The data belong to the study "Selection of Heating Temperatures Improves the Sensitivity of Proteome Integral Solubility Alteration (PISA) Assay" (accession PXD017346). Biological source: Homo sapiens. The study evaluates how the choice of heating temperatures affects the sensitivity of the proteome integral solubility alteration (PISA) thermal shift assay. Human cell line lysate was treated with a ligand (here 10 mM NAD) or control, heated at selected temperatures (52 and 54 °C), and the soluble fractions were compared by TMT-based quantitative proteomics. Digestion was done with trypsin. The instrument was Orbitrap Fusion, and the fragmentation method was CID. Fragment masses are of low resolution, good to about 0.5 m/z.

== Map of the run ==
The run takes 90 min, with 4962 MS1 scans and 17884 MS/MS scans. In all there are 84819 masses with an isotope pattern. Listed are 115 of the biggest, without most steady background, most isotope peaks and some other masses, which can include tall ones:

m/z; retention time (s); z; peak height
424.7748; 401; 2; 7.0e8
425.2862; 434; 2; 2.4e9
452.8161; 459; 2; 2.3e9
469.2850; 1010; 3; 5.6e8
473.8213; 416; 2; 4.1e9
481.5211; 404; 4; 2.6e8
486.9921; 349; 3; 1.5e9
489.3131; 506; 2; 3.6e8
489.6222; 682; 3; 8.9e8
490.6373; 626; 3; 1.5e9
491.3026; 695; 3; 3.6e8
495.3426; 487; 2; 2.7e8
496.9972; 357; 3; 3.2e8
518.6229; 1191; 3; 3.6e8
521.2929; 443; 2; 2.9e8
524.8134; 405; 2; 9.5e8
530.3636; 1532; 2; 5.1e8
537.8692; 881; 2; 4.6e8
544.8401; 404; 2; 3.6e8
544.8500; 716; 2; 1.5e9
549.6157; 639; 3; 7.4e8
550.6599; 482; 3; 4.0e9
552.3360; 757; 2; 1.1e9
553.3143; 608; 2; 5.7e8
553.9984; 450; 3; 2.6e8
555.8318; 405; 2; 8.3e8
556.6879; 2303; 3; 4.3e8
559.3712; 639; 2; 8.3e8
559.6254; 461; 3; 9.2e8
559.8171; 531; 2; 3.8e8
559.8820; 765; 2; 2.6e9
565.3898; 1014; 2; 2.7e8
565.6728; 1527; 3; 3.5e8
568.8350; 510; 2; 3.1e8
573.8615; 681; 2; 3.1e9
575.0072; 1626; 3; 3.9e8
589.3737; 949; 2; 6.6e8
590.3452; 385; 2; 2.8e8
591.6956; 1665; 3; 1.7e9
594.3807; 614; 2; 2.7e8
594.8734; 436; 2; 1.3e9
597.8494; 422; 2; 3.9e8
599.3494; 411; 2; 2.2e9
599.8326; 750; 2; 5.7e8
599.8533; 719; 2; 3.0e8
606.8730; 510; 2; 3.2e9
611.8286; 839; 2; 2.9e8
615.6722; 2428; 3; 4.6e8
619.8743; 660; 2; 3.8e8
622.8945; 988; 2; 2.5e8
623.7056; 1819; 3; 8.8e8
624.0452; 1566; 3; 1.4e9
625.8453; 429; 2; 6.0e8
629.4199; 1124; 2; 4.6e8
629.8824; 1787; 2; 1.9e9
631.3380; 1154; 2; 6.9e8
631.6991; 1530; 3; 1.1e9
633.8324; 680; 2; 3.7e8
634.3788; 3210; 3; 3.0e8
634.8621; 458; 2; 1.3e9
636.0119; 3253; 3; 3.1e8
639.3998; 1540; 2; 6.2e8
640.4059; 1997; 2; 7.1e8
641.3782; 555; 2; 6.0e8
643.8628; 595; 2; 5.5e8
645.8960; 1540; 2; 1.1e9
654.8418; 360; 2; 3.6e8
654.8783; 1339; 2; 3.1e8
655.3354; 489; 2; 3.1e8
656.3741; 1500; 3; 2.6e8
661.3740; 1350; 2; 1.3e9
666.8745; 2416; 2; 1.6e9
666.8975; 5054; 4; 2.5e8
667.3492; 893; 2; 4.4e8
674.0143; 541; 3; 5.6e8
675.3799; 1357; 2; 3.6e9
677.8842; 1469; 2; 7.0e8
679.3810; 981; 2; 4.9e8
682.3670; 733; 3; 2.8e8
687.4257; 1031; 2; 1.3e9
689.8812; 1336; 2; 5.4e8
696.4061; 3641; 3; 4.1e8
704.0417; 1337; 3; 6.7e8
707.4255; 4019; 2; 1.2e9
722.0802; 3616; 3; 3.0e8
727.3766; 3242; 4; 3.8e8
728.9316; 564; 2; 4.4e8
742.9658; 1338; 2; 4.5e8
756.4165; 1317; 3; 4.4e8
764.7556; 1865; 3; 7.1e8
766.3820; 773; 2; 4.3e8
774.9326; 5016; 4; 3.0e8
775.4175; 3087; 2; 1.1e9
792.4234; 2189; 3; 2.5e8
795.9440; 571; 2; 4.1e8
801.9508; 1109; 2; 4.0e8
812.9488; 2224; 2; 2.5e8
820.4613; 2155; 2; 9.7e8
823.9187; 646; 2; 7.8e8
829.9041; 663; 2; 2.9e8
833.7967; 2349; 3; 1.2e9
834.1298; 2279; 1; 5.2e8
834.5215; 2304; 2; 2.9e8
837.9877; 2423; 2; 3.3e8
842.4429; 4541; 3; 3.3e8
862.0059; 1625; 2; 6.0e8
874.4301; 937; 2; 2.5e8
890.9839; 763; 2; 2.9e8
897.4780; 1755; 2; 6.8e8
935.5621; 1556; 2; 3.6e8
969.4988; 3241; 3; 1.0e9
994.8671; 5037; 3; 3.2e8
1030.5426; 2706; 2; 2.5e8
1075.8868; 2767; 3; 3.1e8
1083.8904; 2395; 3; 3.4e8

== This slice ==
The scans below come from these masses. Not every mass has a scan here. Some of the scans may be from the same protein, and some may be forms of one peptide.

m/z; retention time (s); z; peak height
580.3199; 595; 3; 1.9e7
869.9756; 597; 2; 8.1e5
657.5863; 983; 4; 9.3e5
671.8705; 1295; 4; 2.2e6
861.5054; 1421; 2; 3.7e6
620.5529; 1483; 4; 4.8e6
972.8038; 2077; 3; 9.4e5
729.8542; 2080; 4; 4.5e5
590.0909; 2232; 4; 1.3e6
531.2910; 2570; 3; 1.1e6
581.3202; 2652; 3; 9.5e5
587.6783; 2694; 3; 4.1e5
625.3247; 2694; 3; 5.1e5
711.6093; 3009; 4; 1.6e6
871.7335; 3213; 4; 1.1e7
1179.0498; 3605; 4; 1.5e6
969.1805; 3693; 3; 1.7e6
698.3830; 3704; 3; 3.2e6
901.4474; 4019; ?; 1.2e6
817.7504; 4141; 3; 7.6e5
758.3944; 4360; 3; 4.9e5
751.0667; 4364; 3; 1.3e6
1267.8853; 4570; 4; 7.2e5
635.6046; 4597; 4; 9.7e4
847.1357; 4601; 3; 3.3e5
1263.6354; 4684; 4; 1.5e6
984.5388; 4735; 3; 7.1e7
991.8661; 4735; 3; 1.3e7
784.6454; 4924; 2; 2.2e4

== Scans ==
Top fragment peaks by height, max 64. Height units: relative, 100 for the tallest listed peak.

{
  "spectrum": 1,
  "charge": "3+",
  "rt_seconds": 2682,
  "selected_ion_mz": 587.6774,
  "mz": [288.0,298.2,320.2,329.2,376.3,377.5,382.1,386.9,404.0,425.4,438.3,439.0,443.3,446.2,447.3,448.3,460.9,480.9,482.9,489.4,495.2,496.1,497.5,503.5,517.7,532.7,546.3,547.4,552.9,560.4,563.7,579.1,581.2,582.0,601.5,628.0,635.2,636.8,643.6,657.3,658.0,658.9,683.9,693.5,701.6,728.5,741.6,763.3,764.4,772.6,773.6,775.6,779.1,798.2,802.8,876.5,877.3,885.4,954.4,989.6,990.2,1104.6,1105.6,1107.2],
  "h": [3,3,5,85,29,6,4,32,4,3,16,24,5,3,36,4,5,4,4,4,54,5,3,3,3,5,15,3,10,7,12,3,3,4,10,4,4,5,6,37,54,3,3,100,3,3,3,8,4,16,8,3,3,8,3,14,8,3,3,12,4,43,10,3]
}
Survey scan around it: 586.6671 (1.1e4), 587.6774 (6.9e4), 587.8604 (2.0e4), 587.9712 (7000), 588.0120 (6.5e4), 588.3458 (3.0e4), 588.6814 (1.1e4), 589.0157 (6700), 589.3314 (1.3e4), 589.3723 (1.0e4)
Peak assignments: 376.3 -> y1, 447.3 -> y2, 560.4 -> y3, 329.2 -> y4++, 772.6 -> y5, 386.9 -> y5++, 443.3 -> y6++, 763.3 -> b5, 876.5 -> b6, 439.0 -> b6++, 989.6 -> b7, 495.2 -> b7++, 1104.6 -> b8, 552.9 -> b8++, 601.5 -> b9++, 657.3 -> y10++ or y4, 764.4 -> b5 13C, 773.6 -> y5 13C, 877.3 -> b6 13C, 1105.6 -> b8 13C
Top hit: [+229.1629]-FAAEDIIDPIAK[+229.1629]
Probability: 99%
Source protein: Histone-lysine N-methyltransferase 2D (KMT2D, O14686)

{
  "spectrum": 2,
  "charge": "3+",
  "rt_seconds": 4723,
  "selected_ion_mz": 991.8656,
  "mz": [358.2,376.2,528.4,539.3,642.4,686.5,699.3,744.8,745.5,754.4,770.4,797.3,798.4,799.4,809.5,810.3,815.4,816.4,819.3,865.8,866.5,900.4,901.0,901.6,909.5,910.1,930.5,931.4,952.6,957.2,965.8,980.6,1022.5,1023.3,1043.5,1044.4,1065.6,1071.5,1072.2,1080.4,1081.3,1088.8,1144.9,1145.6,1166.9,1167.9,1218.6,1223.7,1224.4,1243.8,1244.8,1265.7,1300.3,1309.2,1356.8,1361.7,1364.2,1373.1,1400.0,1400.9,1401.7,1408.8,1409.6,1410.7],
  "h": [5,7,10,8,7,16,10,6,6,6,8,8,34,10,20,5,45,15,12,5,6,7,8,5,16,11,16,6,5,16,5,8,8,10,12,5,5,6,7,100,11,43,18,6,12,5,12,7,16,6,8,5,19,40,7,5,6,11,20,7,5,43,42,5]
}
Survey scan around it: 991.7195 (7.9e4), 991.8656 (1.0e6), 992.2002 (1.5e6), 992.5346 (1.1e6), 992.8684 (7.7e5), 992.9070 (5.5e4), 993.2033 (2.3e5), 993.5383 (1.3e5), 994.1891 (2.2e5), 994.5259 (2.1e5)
Peak assignments: 376.2 -> y1, 539.3 -> y2, 686.5 -> y3, 815.4 -> y4, 930.5 -> y5, 1043.5 -> y6, 1243.8 -> y8, 1356.8 -> y9, 754.4 -> y10++, 819.3 -> y11++, 1088.8 -> y16++, 1166.9 -> y18++, 1223.7 -> y19++, 528.4 -> b3, 642.4 -> b4, 699.3 -> b5, 798.4 -> b6, 809.5 -> b13++, 909.5 -> b15++, 1022.5 -> b17++, 1080.4 -> b18++, 1144.9 -> b19++, 1218.6 -> b20++, 957.2 -> b16-H2O++, 770.4 -> a6, 980.6 -> a8, 799.4 -> b6 13C, 816.4 -> y4 13C, 931.4 -> y5 13C, 1044.4 -> y6 13C
Top hit: [+229.1629]-QGLNGVPILSEEELSLLDEFYK[+229.1629] + a sodium ion in place of a proton (+21.982 Da) (site open)
Probability: 90%
Source protein: Caprin-1 (CAPRIN1, Q14444)

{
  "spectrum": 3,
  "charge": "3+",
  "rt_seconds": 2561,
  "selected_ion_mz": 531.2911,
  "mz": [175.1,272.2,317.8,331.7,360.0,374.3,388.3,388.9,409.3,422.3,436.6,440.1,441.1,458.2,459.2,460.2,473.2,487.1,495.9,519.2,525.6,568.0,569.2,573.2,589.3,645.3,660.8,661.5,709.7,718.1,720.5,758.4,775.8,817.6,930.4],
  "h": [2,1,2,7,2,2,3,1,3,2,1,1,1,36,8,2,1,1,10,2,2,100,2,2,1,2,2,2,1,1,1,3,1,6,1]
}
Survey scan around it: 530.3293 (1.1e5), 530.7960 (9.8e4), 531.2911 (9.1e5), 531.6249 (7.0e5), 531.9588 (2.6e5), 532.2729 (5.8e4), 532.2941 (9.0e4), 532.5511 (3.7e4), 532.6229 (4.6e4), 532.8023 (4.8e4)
Peak assignments: 458.2 -> y3, 817.6 -> y6, 409.3 -> y6++, 331.7 -> b3++, 388.3 -> b4++, 568.0 -> b7++, 660.8 -> b8++, 645.3 -> b3-NH3, 758.4 -> b4-NH3, 459.2 -> y3 13C
Top hit: [+229.1629]-RFELPFDWPR
Probability: 99%
Source protein: Histone-lysine N-methyltransferase 2D (KMT2D, O14686)

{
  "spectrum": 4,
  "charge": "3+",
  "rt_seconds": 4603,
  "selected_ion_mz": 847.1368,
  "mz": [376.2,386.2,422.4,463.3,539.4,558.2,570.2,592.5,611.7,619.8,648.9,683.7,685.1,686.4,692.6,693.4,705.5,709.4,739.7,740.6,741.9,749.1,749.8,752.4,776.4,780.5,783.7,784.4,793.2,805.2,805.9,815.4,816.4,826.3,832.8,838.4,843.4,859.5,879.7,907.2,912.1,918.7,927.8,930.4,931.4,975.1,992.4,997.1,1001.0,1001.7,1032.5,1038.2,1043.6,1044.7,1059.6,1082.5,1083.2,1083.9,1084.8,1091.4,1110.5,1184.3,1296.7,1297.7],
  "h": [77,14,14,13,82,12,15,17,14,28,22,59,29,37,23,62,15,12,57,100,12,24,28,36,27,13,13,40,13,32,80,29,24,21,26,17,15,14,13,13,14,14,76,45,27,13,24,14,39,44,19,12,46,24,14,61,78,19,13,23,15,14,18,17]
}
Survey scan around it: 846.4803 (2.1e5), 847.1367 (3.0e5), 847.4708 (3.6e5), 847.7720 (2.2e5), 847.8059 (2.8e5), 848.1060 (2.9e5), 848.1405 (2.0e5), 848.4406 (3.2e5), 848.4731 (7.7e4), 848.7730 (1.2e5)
Compared with scan 2, the neutral mass is about 434.19 Da lighter. Shared peaks include scan 2's y1, y2, y3, y4, y5 and y6. Moved by the same mass, divided by the ion's charge: scan 2's b13++ to 592.5 (b9++ here), b15++ to 692.6 (b11++ here), b17++ to 805.9 (b13++ here), b19++ to 927.8 (b15++ here).
Peak assignments: 376.2 -> y1, 539.4 -> y2, 686.4 -> y3, 815.4 -> y4, 930.4 -> y5, 1043.6 -> y6, 386.2 -> b2, 709.4 -> b5, 592.5 -> b9++, 1296.7 -> b10, 648.9 -> b10++, 692.6 -> b11++, 749.1 -> b12++, 805.9 -> b13++, 927.8 -> b15++, 1001.0 -> b16++, 1082.5 -> b17++, 918.7 -> b15-H2O++, 931.4 -> y5 13C, 1044.7 -> y6 13C, 1297.7 -> b10 13C
Top hit: [+229.1629]-GVPILSEEELSLLDEFYK[+229.1629]
Probability: 99%
Source protein: Caprin-1 (CAPRIN1, Q14444)

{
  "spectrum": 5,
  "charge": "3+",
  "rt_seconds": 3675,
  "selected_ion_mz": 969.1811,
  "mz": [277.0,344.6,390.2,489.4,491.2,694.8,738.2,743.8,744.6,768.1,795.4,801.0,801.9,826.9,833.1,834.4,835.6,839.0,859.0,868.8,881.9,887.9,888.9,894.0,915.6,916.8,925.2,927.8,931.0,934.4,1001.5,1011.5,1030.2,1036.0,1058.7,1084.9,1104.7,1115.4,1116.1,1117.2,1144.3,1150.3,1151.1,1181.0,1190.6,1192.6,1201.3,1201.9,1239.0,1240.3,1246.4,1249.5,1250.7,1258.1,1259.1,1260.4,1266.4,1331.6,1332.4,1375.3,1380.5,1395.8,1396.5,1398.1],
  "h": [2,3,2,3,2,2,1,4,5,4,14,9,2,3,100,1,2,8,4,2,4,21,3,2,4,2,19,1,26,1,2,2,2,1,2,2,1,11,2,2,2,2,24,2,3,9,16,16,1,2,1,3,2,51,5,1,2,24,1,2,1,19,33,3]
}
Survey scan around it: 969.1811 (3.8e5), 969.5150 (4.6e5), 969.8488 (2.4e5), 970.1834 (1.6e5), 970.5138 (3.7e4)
Peak assignments: 1190.6 -> y12, 344.6 -> b2++, 744.6 -> b9++, 801.0 -> b10++, 915.6 -> b12++, 1030.2 -> b15++, 1115.4 -> b17++, 1201.3 -> b19++, 1258.1 -> b20++, 1331.6 -> b21++, 1395.8 -> b22++, 1192.6 -> b19-NH3++ or b19-H2O++
Top hit: [+229.1629]-TK[+229.1629]PMLETEVLDNDGGGLATIFEP
Probability: 99%
Source protein: Exportin-5 (XPO5, Q9HAV4)

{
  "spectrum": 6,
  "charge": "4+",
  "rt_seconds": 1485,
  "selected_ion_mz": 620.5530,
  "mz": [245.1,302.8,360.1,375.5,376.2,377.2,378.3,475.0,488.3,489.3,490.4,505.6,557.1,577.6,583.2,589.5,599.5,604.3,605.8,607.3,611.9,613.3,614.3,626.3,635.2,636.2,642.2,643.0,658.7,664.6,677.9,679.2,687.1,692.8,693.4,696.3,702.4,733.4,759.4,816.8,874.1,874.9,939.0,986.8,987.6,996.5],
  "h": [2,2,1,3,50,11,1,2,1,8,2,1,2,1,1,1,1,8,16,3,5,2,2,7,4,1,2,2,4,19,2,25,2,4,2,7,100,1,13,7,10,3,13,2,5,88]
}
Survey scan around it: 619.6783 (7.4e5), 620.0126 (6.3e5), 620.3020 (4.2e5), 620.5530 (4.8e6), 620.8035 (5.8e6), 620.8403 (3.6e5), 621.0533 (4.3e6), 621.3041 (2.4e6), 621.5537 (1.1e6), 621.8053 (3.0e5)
Peak assignments: 376.2 -> y1, 489.3 -> y2, 604.3 -> y3, 302.8 -> y3++, 642.2 -> b4, 679.2 -> b10++, 874.1 -> b13++, 986.8 -> b15-H2O++, 377.2 -> y1 13C, 490.4 -> y2 13C
Top hit: [+229.1629]-EPGEYAVHIMC[+57.0215]DDEDIK[+229.1629]
Probability: 99%
Source protein: Filamin-B (FLNB, O75369)

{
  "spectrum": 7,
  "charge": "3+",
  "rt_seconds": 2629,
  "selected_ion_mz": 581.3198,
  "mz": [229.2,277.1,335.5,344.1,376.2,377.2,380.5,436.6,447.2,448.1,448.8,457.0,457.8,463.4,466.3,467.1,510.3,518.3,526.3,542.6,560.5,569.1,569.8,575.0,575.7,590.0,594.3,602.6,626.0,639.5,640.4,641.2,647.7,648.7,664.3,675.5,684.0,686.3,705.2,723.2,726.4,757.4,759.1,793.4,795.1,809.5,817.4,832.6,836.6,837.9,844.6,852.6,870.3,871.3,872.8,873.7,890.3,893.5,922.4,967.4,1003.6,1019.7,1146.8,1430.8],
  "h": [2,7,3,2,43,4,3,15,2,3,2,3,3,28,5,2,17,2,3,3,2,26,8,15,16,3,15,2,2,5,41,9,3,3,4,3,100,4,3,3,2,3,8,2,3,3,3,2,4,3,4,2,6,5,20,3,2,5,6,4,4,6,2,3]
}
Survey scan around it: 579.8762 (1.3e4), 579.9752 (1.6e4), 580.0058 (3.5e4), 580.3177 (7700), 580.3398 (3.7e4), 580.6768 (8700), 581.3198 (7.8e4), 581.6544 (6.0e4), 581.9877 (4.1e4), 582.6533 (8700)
Peak assignments: 376.2 -> y1, 463.4 -> y2, 594.3 -> y3, 870.3 -> y5, 872.8 -> b6, 436.6 -> b6++, 1019.7 -> b7, 510.3 -> b7++, 575.0 -> b8++, 640.4 -> b9++, 684.0 -> b10++, 575.7 -> p-H2O+++, 377.2 -> y1 13C, 873.7 -> b6 13C
Top hit: [+229.1629]-DATEIIFEMSK[+229.1629]
Probability: 99%
Source protein: Cyclin-D-binding Myb-like transcription factor 1 (DMTF1, Q9Y222)

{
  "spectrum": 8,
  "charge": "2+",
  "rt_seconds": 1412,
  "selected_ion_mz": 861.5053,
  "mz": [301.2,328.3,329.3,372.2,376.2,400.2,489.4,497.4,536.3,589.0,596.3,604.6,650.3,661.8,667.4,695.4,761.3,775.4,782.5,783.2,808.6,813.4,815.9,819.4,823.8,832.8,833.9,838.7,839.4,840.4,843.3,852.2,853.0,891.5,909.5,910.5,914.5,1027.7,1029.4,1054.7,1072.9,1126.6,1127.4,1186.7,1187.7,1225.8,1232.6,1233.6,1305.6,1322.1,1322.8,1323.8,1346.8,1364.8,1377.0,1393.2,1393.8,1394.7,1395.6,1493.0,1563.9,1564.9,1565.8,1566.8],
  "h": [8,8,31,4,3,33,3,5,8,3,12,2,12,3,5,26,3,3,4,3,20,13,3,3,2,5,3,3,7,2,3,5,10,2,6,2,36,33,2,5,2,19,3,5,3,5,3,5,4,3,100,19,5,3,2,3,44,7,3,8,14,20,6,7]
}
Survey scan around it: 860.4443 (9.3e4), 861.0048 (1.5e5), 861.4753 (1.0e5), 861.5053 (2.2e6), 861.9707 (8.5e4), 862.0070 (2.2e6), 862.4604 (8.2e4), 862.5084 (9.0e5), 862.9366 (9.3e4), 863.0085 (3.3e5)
Peak assignments: 376.2 -> y1, 536.3 -> y2, 650.3 -> y3, 813.4 -> y4, 914.5 -> y5, 1027.7 -> y6, 1126.6 -> y7, 1225.8 -> y8, 1322.8 -> y9, 1393.8 -> y10, 329.3 -> b1, 400.2 -> b2, 497.4 -> b3, 596.3 -> b4, 695.4 -> b5, 808.6 -> b6, 1186.7 -> b9, 1346.8 -> b10, 891.5 -> b7-H2O, 1054.7 -> b8-H2O, 301.2 -> a1, 372.2 -> a2, 1187.7 -> b9 13C, 1323.8 -> y9 13C, 1394.7 -> y10 13C
Top hit: [+229.1629]-VAPVVITYNC[+57.0215]K[+229.1629]
Probability: 99%
Source protein: Paladin (PALD1, Q9ULE6)

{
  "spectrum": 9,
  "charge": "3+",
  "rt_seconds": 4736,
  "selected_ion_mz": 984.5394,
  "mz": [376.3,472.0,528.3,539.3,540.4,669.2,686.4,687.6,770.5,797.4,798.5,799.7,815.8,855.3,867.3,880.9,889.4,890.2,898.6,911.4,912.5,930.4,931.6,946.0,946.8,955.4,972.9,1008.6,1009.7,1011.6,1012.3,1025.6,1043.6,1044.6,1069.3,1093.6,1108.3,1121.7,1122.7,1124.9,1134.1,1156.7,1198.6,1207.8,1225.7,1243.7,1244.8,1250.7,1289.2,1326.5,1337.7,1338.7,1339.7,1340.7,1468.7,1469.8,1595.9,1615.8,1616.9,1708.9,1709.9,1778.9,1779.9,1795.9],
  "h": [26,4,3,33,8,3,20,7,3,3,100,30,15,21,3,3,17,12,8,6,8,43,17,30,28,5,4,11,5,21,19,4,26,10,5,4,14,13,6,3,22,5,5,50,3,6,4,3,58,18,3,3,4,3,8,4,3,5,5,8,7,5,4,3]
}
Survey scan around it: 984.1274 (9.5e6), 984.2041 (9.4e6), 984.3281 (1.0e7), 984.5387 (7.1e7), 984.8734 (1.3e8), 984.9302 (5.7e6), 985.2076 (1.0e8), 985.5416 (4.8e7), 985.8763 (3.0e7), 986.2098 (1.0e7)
Compared with scan 2, this peptide measures about 21.98 Da lighter. Shared peaks include scan 2's b3, y1, y2, y3, y5, y6 and y8. Shifted by that mass, divided by the ion's charge: that scan's b15++ to 898.6, b17++ to 1011.6, b19++ to 1134.1.
Peak assignments: 376.3 -> y1, 539.3 -> y2, 686.4 -> y3, 930.4 -> y5, 1043.6 -> y6, 1156.7 -> y7, 1243.7 -> y8, 528.3 -> b3, 1008.6 -> b8, 1121.7 -> b9, 1337.7 -> b11, 1595.9 -> b13, 1708.9 -> b14, 855.3 -> b14++, 1795.9 -> b15, 898.6 -> b15++, 1011.6 -> b17++, 1134.1 -> b19++, 797.4 -> y4-H2O, 912.5 -> y5-H2O, 1025.6 -> y6-H2O, 1225.7 -> y8-H2O, 1339.7 -> y9-NH3, 889.4 -> b15-H2O++, 946.0 -> b16-H2O++, 770.5 -> a6, 798.5 -> b6 or b13++, 540.4 -> y2 13C, 687.6 -> y3 13C, 931.6 -> y5 13C, 1009.7 -> b8 13C, 1044.6 -> y6 13C, 1122.7 -> b9 13C, 1244.8 -> y8 13C, 1340.7 -> y9-NH3 13C, 1709.9 -> b14 13C
Top hit: [+229.1629]-QGLNGVPILSEEELSLLDEFYK[+229.1629]
Probability: 99%
Source protein: Caprin-1 (CAPRIN1, Q14444)

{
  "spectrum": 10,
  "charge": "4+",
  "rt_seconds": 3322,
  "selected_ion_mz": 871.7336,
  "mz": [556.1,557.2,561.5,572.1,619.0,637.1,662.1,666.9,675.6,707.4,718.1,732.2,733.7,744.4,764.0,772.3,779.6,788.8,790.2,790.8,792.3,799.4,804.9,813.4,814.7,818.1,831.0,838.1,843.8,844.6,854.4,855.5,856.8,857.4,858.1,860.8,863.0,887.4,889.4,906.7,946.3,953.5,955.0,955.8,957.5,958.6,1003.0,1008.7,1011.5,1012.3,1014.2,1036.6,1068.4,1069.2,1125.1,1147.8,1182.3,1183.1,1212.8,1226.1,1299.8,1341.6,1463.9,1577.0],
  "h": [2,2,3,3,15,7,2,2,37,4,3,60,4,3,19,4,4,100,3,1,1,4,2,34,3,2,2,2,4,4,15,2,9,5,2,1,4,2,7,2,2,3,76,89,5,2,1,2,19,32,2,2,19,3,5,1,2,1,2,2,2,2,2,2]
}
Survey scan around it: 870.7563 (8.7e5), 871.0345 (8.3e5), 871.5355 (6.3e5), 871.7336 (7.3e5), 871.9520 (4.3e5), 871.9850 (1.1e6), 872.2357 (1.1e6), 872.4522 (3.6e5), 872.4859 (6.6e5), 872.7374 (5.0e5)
Peak assignments: 957.5 -> y8, 856.8 -> y15++, 906.7 -> y16++, 955.0 -> y17++, 637.1 -> y17+++, 1011.5 -> y18++, 1068.4 -> y19++, 1182.3 -> y21++, 561.5 -> b9++, 619.0 -> b10++, 675.6 -> b11++, 732.2 -> b12++, 764.0 -> y13-H2O++, 788.8 -> b13++ or y21+++, 958.6 -> y8 13C
Top hit: [+229.1629]-HIAQLAGNSDLILPVPAFNVINGGSHAGN[+0.9840]K[+229.1629]
Probability: 55%
Runners-up: [+229.1629]-HIAQLAGNSDLILPVPAFNVIN[+0.9840]GGSHAGNK[+229.1629] (10%)
Source protein: Gamma-enolase (ENO2, P09104), if the peptide is right

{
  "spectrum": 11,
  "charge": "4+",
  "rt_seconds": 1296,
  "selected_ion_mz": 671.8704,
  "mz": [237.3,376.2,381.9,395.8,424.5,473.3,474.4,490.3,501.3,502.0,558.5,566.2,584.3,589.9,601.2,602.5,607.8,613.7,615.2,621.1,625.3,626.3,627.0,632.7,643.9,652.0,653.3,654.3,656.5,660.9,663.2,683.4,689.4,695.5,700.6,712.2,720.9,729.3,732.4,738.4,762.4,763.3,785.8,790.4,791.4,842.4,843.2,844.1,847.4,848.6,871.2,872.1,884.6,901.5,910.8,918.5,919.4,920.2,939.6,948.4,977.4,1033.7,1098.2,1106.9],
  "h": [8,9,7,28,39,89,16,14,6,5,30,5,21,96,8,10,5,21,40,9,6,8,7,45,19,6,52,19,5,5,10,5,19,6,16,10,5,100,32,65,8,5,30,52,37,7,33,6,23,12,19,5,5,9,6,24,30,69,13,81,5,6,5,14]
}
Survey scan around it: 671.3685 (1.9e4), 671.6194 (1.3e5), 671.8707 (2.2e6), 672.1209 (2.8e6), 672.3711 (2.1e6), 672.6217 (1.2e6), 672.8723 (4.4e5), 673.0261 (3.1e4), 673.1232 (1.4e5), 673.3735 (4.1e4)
Peak assignments: 376.2 -> y1, 473.3 -> y2, 237.3 -> y2++, 602.5 -> y3, 689.4 -> y4, 918.5 -> y6, 700.6 -> y10++, 729.3 -> y11++, 785.8 -> y12++, 842.4 -> y13++, 871.2 -> y14++, 919.4 -> y15++, 732.4 -> y18+++, 490.3 -> b2, 653.3 -> b3, 847.4 -> b5, 424.5 -> b5++, 501.3 -> b7++, 558.5 -> b8++, 589.9 -> b14+++, 1106.9 -> b18++, 738.4 -> b18+++, 901.5 -> y6-NH3, 625.3 -> a3, 395.8 -> b4++ or y5++, 632.7 -> y16+++ or b15+++, 790.4 -> y5 or b4, 948.4 -> y16++ or b15++, 474.4 -> y2 13C, 654.3 -> b3 13C, 848.6 -> b5 13C
Top hit: [+229.1629]-LFYHGPGNLGIRPDQTSEPK[+229.1629]
Probability: 99%
Source protein: NADH-cytochrome b5 reductase 2 (CYB5R2, Q6BCY4)

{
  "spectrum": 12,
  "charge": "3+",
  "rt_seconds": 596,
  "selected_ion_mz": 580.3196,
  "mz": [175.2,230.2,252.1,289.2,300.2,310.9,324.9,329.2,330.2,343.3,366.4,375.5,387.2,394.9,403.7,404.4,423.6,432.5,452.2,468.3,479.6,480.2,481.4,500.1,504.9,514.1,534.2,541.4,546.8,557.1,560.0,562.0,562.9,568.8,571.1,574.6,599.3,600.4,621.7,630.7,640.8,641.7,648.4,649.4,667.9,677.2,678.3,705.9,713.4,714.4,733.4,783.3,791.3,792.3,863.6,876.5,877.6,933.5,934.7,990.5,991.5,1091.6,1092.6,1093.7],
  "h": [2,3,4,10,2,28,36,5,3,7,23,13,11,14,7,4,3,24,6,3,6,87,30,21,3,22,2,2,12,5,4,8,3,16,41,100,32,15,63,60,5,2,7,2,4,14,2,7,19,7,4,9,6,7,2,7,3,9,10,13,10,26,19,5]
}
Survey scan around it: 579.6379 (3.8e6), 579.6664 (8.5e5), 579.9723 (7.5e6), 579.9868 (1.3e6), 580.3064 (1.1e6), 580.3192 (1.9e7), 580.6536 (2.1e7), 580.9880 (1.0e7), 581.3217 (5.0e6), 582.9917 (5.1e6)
Peak assignments: 175.2 -> y1, 387.2 -> y3, 599.3 -> y5, 300.2 -> y5++, 713.4 -> y6, 876.5 -> y7, 933.5 -> y8, 990.5 -> y9, 1091.6 -> y10, 546.8 -> y10++, 630.7 -> y12++, 343.3 -> b1, 480.2 -> b2, 289.2 -> b3++, 648.4 -> b4, 324.9 -> b4++, 375.5 -> b5++, 403.7 -> b6++, 863.6 -> b7, 432.5 -> b7++, 514.1 -> b8++, 571.1 -> b9++, 677.2 -> b11++, 733.4 -> b12++, 783.3 -> b13++, 366.4 -> b5-H2O++, 504.9 -> b8-H2O++, 562.0 -> b9-H2O++, 667.9 -> b11-H2O++, 574.6 -> p-H2O+++, 481.4 -> b2 13C, 600.4 -> y5 13C, 649.4 -> b4 13C, 714.4 -> y6 13C, 877.6 -> y7 13C, 991.5 -> y9 13C, 1092.6 -> y10 13C
Top hit: [+229.1629]-IHPATGGYNPDLVR
Probability: 99%
Source protein: Filamin-B (FLNB, O75369)

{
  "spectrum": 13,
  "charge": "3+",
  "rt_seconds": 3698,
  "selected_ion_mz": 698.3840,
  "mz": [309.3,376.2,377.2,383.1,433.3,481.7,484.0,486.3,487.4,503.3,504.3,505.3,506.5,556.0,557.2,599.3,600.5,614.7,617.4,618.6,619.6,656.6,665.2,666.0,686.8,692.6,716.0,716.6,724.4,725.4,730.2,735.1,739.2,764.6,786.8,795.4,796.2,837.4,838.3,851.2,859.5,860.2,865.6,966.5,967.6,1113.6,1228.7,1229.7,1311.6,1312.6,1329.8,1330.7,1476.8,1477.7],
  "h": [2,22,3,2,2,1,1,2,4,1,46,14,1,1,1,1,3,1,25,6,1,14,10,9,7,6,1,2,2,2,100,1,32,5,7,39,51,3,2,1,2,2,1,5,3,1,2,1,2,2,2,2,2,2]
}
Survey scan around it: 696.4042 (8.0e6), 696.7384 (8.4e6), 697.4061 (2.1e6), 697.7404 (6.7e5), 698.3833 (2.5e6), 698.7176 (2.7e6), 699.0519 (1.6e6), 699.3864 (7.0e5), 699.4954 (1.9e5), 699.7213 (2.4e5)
Peak assignments: 376.2 -> y1, 504.3 -> y2, 617.4 -> y3, 309.3 -> y3++, 764.6 -> y4, 724.4 -> b4, 837.4 -> b5, 966.5 -> b6, 1113.6 -> b7, 1329.8 -> b9, 665.2 -> b9++, 739.2 -> b10++, 795.4 -> b11++, 859.5 -> b12++, 486.3 -> y2-H2O, 487.4 -> y2-NH3, 656.6 -> b9-H2O++, 730.2 -> b10-H2O++, 692.6 -> p-H2O+++, 377.2 -> y1 13C, 505.3 -> y2 13C, 618.6 -> y3 13C, 838.3 -> b5 13C, 967.6 -> b6 13C, 1330.7 -> b9 13C
Top hit: [+229.1629]-PYSFIEFDTFIQK[+229.1629]
Probability: 99%
Source protein: Vesicle-trafficking protein SEC22b (SEC22B, O75396)

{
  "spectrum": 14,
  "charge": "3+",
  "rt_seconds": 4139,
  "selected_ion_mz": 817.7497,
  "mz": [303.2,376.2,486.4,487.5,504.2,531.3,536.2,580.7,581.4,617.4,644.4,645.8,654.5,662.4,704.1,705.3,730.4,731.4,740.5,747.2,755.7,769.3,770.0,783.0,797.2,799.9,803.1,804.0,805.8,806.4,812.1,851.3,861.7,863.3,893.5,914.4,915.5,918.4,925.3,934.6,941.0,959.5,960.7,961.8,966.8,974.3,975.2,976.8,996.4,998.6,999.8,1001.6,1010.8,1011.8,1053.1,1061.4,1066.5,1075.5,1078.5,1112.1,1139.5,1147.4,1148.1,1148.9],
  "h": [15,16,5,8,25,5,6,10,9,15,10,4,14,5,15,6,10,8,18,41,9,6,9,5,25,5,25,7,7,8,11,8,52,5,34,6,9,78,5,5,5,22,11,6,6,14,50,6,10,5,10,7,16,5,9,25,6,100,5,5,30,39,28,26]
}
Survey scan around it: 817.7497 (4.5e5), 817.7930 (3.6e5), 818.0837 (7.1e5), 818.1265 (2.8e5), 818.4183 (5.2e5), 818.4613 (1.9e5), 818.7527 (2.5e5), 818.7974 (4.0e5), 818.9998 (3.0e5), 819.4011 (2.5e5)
Peak assignments: no assignments
Top hit: unassigned

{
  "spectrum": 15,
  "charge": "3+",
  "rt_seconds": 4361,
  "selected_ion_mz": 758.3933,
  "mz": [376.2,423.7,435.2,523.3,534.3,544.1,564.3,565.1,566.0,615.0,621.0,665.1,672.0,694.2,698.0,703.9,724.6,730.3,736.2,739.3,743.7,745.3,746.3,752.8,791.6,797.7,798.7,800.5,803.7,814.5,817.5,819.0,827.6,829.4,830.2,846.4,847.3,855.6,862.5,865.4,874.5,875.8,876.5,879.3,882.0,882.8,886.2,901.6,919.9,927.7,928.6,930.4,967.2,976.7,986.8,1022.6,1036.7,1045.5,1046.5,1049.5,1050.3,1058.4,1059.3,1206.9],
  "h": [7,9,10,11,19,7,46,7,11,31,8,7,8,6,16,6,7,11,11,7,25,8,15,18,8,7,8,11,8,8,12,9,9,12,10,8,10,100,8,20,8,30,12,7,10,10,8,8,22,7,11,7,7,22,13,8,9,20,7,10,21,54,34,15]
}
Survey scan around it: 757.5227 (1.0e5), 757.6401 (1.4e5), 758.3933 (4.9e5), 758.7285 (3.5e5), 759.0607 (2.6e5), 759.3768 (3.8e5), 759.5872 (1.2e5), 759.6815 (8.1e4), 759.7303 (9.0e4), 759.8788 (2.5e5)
Peak assignments: 435.2 -> y3, 564.3 -> y4, 615.0 -> y10++, 865.4 -> y15++, 986.8 -> y17++, 746.3 -> b5, 817.5 -> b6, 1045.5 -> b8, 743.7 -> b12++, 855.6 -> b14++, 919.9 -> b15++, 976.7 -> b16++, 1050.3 -> b17++, 846.4 -> b14-H2O++, 1046.5 -> b8 13C
Top hit: [+229.1629]-ANEAMAIDTLLISDELFR, carrying a sodium ion in place of a proton (+21.982 Da) at an undetermined site
Probability: 90%
Source protein: Protein pelota homolog (PELO, Q9BRX2)

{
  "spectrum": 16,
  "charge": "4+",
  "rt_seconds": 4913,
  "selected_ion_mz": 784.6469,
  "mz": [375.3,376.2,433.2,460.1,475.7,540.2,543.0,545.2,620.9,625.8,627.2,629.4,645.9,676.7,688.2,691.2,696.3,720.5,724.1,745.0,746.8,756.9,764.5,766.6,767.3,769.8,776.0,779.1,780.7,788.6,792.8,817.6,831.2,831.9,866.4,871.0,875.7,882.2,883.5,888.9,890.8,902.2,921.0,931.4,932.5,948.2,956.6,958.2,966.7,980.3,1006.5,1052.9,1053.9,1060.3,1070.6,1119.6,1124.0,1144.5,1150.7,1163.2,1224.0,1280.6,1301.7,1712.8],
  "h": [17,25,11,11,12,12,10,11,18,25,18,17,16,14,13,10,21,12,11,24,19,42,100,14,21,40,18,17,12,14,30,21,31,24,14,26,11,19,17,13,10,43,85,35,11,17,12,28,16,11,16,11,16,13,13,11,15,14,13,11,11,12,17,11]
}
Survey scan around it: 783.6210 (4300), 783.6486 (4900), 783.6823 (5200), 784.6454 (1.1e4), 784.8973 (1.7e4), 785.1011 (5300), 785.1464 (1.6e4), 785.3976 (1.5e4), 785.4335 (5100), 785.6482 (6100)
Peak assignments: no assignments
Top hit: no peptide assigned

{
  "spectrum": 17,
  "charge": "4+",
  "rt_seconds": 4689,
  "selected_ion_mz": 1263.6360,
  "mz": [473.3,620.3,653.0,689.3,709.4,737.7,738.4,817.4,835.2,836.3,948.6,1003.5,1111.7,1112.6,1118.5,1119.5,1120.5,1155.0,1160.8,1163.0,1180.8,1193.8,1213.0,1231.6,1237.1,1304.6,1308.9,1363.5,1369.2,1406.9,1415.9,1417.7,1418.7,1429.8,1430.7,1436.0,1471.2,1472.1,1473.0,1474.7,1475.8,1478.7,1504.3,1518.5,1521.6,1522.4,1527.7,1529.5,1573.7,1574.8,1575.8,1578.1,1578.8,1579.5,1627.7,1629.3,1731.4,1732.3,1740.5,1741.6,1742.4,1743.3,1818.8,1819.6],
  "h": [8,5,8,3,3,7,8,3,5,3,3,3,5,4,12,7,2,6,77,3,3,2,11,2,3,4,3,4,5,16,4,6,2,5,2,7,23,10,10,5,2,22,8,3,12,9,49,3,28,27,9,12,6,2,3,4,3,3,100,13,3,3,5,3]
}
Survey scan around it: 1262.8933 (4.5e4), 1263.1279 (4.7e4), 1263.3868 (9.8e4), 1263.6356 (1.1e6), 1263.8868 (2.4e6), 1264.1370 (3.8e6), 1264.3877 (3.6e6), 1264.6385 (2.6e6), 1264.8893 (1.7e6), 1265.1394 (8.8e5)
Peak assignments: 473.3 -> y2, 620.3 -> y3, 948.6 -> y6, 1111.7 -> y7, 1471.2 -> y23++, 1578.1 -> y25++, 1627.7 -> y26++, 689.3 -> b4, 1003.5 -> b7, 1118.5 -> b8, 1304.6 -> b9, 1417.7 -> b10, 1474.7 -> b11, 1573.7 -> b12, 1415.9 -> b23++, 1112.6 -> y7 13C, 1119.5 -> b8 13C, 1418.7 -> b10 13C, 1475.8 -> b11 13C, 1574.8 -> b12 13C
Top hit: [+229.1629]-EAMQQADDWLGVPQVITPEEIIHPDVDEHSVMTYLSQFPK[+229.1629]
Probability: 99%
Source protein: Filamin-B (FLNB, O75369)

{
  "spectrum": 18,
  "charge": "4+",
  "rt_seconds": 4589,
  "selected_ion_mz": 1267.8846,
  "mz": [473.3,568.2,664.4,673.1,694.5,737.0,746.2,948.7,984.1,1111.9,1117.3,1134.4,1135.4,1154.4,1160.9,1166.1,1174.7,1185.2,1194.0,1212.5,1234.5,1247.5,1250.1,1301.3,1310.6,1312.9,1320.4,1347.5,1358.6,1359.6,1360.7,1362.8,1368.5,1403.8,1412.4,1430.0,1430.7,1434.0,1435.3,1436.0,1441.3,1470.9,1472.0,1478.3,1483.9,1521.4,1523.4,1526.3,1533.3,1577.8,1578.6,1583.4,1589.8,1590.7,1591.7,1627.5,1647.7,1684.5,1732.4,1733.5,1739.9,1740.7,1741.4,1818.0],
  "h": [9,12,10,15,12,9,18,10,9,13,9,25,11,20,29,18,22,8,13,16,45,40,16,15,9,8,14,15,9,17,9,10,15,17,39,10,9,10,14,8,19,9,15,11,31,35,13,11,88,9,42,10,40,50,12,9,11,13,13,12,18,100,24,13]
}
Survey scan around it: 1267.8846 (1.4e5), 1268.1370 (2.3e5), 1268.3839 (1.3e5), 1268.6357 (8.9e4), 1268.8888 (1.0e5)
Peak assignments: 473.3 -> y2, 1470.9 -> y23++, 1521.4 -> y24++, 1577.8 -> y25++, 1627.5 -> y26++, 1739.9 -> y28++, 1818.0 -> y30++, 1250.1 -> y31+++, 1412.4 -> y35+++, 1134.4 -> b8, 1320.4 -> b9, 1589.8 -> b12, 1472.0 -> b24++, 948.7 -> y6 or y22+++, 1212.5 -> y8 or y30+++, 1135.4 -> b8 13C
Top hit: [+229.1629]-EAM[+15.9949]QQADDWLGVPQVITPEEIIHPDVDEHSVMTYLSQFPK[+229.1629] as its M+1 isotope
Probability: 65%
Source protein: Filamin-B (FLNB, O75369), if the peptide is right

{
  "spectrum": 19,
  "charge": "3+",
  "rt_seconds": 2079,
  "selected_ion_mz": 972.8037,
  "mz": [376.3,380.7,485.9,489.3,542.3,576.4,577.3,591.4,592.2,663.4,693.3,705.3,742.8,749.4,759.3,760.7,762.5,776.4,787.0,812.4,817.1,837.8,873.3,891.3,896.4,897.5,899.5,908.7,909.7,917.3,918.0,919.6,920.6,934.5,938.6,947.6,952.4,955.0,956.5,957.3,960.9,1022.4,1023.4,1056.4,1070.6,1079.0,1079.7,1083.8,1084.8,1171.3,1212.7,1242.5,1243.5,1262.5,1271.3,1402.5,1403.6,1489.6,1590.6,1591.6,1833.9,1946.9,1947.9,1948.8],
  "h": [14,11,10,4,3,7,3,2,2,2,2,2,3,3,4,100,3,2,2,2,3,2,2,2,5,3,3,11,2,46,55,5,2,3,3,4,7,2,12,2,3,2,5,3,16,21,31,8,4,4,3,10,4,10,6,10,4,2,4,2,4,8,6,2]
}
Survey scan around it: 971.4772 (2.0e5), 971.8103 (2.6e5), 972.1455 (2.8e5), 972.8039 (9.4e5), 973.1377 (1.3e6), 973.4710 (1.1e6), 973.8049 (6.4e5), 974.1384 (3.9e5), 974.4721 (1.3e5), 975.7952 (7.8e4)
Peak assignments: 376.3 -> y1, 489.3 -> y2, 576.4 -> y3, 663.4 -> y4, 760.7 -> y5, 380.7 -> y5++, 485.9 -> y7++, 1083.8 -> y8, 542.3 -> y8++, 1212.7 -> y9, 591.4 -> b3, 749.4 -> b5, 896.4 -> b6, 1056.4 -> b7, 1242.5 -> b9, 1402.5 -> b10, 1489.6 -> b11, 1590.6 -> b12, 917.3 -> b14++, 1946.9 -> b15, 1022.4 -> b16++, 1079.0 -> b17++, 1271.3 -> b21++, 908.7 -> b14-H2O++, 1262.5 -> b21-H2O++ or b21-NH3++, 577.3 -> y3 13C, 897.5 -> b6 13C, 1243.5 -> b9 13C, 1403.6 -> b10 13C, 1591.6 -> b12 13C, 1947.9 -> b15 13C
Top hit: [+229.1629]-NC[+57.0215]SGTFC[+57.0215]DAC[+57.0215]STNELPLPSSIK[+229.1629]
Probability: 99%
Source protein: Isoform 3 of Protein RUFY3 (RUFY3, Q7L099-3) (or a close relative)

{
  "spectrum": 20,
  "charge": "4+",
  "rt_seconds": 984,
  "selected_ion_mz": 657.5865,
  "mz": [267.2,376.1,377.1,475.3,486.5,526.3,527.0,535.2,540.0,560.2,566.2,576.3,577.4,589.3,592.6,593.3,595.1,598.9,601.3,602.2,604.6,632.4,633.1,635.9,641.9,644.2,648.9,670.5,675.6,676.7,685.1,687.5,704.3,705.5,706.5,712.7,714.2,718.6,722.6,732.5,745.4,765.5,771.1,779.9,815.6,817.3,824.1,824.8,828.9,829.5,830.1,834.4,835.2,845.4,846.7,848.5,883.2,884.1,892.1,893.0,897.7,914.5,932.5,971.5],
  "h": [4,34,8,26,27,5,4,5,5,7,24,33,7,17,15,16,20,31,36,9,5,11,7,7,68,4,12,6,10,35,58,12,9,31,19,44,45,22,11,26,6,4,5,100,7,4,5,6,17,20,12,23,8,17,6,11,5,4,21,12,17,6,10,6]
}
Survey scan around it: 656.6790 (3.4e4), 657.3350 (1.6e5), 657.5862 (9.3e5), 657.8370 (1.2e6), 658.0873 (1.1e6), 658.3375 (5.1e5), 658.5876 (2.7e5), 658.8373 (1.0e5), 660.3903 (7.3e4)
Peak assignments: 376.1 -> y1, 475.3 -> y2, 576.3 -> y3, 705.5 -> y4, 834.4 -> y5, 971.5 -> y6, 722.6 -> y10++, 848.5 -> y12++, 566.2 -> y12+++, 892.1 -> y13++, 595.1 -> y13+++, 676.7 -> y15+++, 601.3 -> b3, 732.5 -> b4, 845.4 -> b5, 932.5 -> b6, 714.2 -> b10++, 828.9 -> b12++, 897.7 -> b13++, 598.9 -> b13+++, 641.9 -> b14+++, 718.6 -> b16+++, 914.5 -> b6-H2O, 704.3 -> a4, 486.5 -> y6++ or b2, 377.1 -> y1 13C, 577.4 -> y3 13C, 602.2 -> b3 13C, 706.5 -> y4 13C, 835.2 -> y5 13C
Top hit: [+229.1629]-QQDMISHDELMVHEETVK[+229.1629]
Probability: 99%
Source protein: Zinc finger protein 148 (ZNF148, Q9UQR1)

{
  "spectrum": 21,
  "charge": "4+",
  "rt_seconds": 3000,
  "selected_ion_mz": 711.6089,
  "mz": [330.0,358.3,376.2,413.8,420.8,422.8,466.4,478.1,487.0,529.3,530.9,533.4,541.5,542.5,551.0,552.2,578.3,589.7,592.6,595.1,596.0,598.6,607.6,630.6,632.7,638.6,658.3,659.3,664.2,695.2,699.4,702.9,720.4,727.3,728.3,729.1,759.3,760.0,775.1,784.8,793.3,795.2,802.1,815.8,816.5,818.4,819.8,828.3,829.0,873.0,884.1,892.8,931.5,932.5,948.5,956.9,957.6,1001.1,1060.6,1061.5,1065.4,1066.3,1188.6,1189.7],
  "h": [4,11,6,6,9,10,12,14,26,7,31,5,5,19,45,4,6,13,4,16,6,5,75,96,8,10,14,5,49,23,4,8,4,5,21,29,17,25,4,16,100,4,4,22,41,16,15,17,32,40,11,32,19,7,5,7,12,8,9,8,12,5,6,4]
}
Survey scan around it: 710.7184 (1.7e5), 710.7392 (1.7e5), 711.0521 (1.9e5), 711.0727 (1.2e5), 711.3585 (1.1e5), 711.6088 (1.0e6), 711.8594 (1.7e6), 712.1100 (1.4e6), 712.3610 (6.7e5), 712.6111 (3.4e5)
Peak assignments: 376.2 -> y1, 578.3 -> y3, 422.8 -> y5++, 487.0 -> y6++, 551.0 -> y7++, 607.6 -> y8++, 664.2 -> y9++, 728.3 -> y10++, 793.3 -> y11++, 892.8 -> y13++, 956.9 -> y14++, 638.6 -> y14+++, 529.3 -> b3, 658.3 -> b4, 818.4 -> b5, 931.5 -> b6, 466.4 -> b6++, 1060.6 -> b7, 530.9 -> b7++, 1188.6 -> b8, 695.2 -> b10++, 759.3 -> b11++, 815.8 -> b12++, 1065.4 -> b16++, 358.3 -> y4++ or y1-H2O, 659.3 -> b4 13C, 932.5 -> b6 13C, 1061.5 -> b7 13C, 1189.7 -> b8 13C
Top hit: [+229.1629]-DALEC[+57.0215]LEQAEEIIQQEHSDK[+229.1629]
Probability: 99%
Source protein: Interferon-induced protein with tetratricopeptide repeats 5 (IFIT5, Q13325)

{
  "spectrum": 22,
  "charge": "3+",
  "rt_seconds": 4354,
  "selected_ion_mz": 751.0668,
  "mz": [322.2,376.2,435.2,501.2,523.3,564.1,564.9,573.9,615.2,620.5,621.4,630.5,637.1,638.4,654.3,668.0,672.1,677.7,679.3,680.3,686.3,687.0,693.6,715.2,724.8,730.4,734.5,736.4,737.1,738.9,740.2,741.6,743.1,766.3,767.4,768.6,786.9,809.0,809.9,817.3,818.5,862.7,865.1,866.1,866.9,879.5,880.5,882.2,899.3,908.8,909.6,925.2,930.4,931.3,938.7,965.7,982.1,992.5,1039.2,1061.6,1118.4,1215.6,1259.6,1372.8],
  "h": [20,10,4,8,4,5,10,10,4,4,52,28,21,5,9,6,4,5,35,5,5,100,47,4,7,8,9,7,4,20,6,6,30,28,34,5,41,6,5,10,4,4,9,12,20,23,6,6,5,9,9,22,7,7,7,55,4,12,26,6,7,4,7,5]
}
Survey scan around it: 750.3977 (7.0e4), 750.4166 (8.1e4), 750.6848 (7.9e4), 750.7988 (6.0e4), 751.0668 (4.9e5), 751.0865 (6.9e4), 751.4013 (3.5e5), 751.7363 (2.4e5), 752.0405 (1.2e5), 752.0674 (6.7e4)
Relative to scan 15, the neutral mass is about 21.98 Da lighter. Shared peaks include that scan's b6 and y3. Moved by the same mass, divided by the ion's charge: that scan's b15++ to 908.8, b16++ to 965.7, b17++ to 1039.2.
Peak assignments: 322.2 -> y2, 435.2 -> y3, 679.3 -> y5, 766.3 -> y6, 879.5 -> y7, 992.5 -> y8, 615.2 -> b4, 817.3 -> b6, 930.4 -> b7, 573.9 -> b9++, 1259.6 -> b10, 630.5 -> b10++, 1372.8 -> b11, 687.0 -> b11++, 743.1 -> b12++, 786.9 -> b13++, 908.8 -> b15++, 965.7 -> b16++, 1039.2 -> b17++, 564.9 -> b9-H2O++, 621.4 -> b10-H2O++, 734.5 -> b12-H2O++, 680.3 -> y5 13C, 880.5 -> y7 13C
Top hit: [+229.1629]-ANEAMAIDTLLISDELFR
Probability: 99%
Source protein: Protein pelota homolog (PELO, Q9BRX2)

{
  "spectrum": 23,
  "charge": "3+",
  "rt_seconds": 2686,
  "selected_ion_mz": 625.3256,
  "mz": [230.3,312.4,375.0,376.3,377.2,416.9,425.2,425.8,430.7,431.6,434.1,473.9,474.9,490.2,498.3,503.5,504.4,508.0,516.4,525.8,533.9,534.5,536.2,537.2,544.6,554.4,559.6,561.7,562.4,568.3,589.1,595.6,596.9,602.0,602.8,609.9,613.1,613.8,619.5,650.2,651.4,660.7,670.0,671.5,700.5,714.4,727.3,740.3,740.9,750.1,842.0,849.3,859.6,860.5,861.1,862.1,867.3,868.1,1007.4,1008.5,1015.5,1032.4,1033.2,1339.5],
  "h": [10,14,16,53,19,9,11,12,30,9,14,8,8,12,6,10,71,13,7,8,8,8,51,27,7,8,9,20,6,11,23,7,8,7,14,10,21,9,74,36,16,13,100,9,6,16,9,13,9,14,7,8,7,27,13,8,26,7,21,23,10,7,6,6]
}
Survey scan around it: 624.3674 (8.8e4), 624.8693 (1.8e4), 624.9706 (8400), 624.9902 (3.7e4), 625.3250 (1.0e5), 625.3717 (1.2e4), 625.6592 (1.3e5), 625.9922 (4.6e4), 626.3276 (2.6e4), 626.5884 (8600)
Peak assignments: 376.3 -> y1, 536.2 -> y2, 867.3 -> y5, 434.1 -> y5++, 508.0 -> y6++, 613.1 -> y8++, 490.2 -> b2, 650.2 -> b3, 860.5 -> b5, 430.7 -> b5++, 1007.4 -> b6, 504.4 -> b6++, 561.7 -> b7++, 670.0 -> b9++, 750.1 -> b10++, 849.3 -> y5-H2O, 425.2 -> y5-H2O++, 740.3 -> y10-H2O++, 740.9 -> b10-H2O++ or y10-NH3++, 619.5 -> p-H2O+++, 651.4 -> b3 13C
Top hit: [+229.1629]-FLC[+57.0215]PLFDESC[+57.0215]K[+229.1629]
Probability: 99%
Source protein: Insulin-degrading enzyme (IDE, P14735)

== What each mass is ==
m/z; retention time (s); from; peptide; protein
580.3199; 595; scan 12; [+229.1629]-IHPATGGYNPDLVR; FLNB
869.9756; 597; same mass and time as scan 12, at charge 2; [+229.1629]-IHPATGGYNPDLVR; FLNB
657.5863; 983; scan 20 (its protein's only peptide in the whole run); [+229.1629]-QQDMISHDELMVHEETVK[+229.1629]; ZNF148 (rests on one peptide)
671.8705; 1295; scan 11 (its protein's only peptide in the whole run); [+229.1629]-LFYHGPGNLGIRPDQTSEPK[+229.1629]; CYB5R2 (rests on one peptide)
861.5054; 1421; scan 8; [+229.1629]-VAPVVITYNC[+57.0215]K[+229.1629]; PALD1
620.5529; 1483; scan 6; [+229.1629]-EPGEYAVHIMC[+57.0215]DDEDIK[+229.1629]; FLNB
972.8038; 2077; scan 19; [+229.1629]-NC[+57.0215]SGTFC[+57.0215]DAC[+57.0215]STNELPLPSSIK[+229.1629]; RUFY3 (or a close relative)
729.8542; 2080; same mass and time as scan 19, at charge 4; [+229.1629]-NC[+57.0215]SGTFC[+57.0215]DAC[+57.0215]STNELPLPSSIK[+229.1629]; RUFY3 (or a close relative)
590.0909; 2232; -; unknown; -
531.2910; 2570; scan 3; [+229.1629]-RFELPFDWPR; KMT2D
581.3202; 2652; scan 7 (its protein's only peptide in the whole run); [+229.1629]-DATEIIFEMSK[+229.1629]; DMTF1 (rests on one peptide)
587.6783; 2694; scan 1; [+229.1629]-FAAEDIIDPIAK[+229.1629]; KMT2D
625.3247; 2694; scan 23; [+229.1629]-FLC[+57.0215]PLFDESC[+57.0215]K[+229.1629]; IDE
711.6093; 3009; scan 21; [+229.1629]-DALEC[+57.0215]LEQAEEIIQQEHSDK[+229.1629]; IFIT5
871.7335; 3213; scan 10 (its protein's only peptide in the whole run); [+229.1629]-HIAQLAGNSDLILPVPAFNVINGGSHAGN[+0.9840]K[+229.1629] (uncertain); ENO2, if the peptide is right (rests on one peptide)
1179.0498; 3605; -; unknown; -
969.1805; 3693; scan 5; [+229.1629]-TK[+229.1629]PMLETEVLDNDGGGLATIFEP; XPO5
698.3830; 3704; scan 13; [+229.1629]-PYSFIEFDTFIQK[+229.1629]; SEC22B
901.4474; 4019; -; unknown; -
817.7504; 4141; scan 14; unknown; -
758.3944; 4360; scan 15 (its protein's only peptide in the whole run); [+229.1629]-ANEAMAIDTLLISDELFR with a sodium ion in place of a proton (+21.982 Da); the site is not settled; PELO (rests on one peptide)
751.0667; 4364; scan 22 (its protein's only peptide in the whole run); [+229.1629]-ANEAMAIDTLLISDELFR; PELO (rests on one peptide)
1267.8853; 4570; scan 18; [+229.1629]-EAM[+15.9949]QQADDWLGVPQVITPEEIIHPDVDEHSVMTYLSQFPK[+229.1629] as its M+1 isotope (uncertain); FLNB, if the peptide is right
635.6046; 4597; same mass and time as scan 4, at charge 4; [+229.1629]-GVPILSEEELSLLDEFYK[+229.1629]; CAPRIN1
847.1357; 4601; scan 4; [+229.1629]-GVPILSEEELSLLDEFYK[+229.1629]; CAPRIN1
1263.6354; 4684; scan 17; [+229.1629]-EAMQQADDWLGVPQVITPEEIIHPDVDEHSVMTYLSQFPK[+229.1629]; FLNB
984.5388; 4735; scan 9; [+229.1629]-QGLNGVPILSEEELSLLDEFYK[+229.1629]; CAPRIN1
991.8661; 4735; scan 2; [+229.1629]-QGLNGVPILSEEELSLLDEFYK[+229.1629], carrying a sodium ion in place of a proton (+21.982 Da) at an undetermined site; CAPRIN1
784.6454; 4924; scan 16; unknown; -

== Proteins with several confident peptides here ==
- Scans 1 and 3: 2 peptides of Histone-lysine N-methyltransferase 2D (KMT2D, O14686). These scans cover residues 84-93 and 3415-3426 of its 5537 residues.
- Scans 2, 4 and 9: 2 peptides of Caprin-1 (CAPRIN1, Q14444). These scans cover residues 170-191 of its 709 residues.
- Scans 6, 12 and 17: 3 peptides of Filamin-B (FLNB, O75369). These scans cover residues 200-239, 612-628 and 636-649 of its 2602 residues. Scan 18 may belong here too.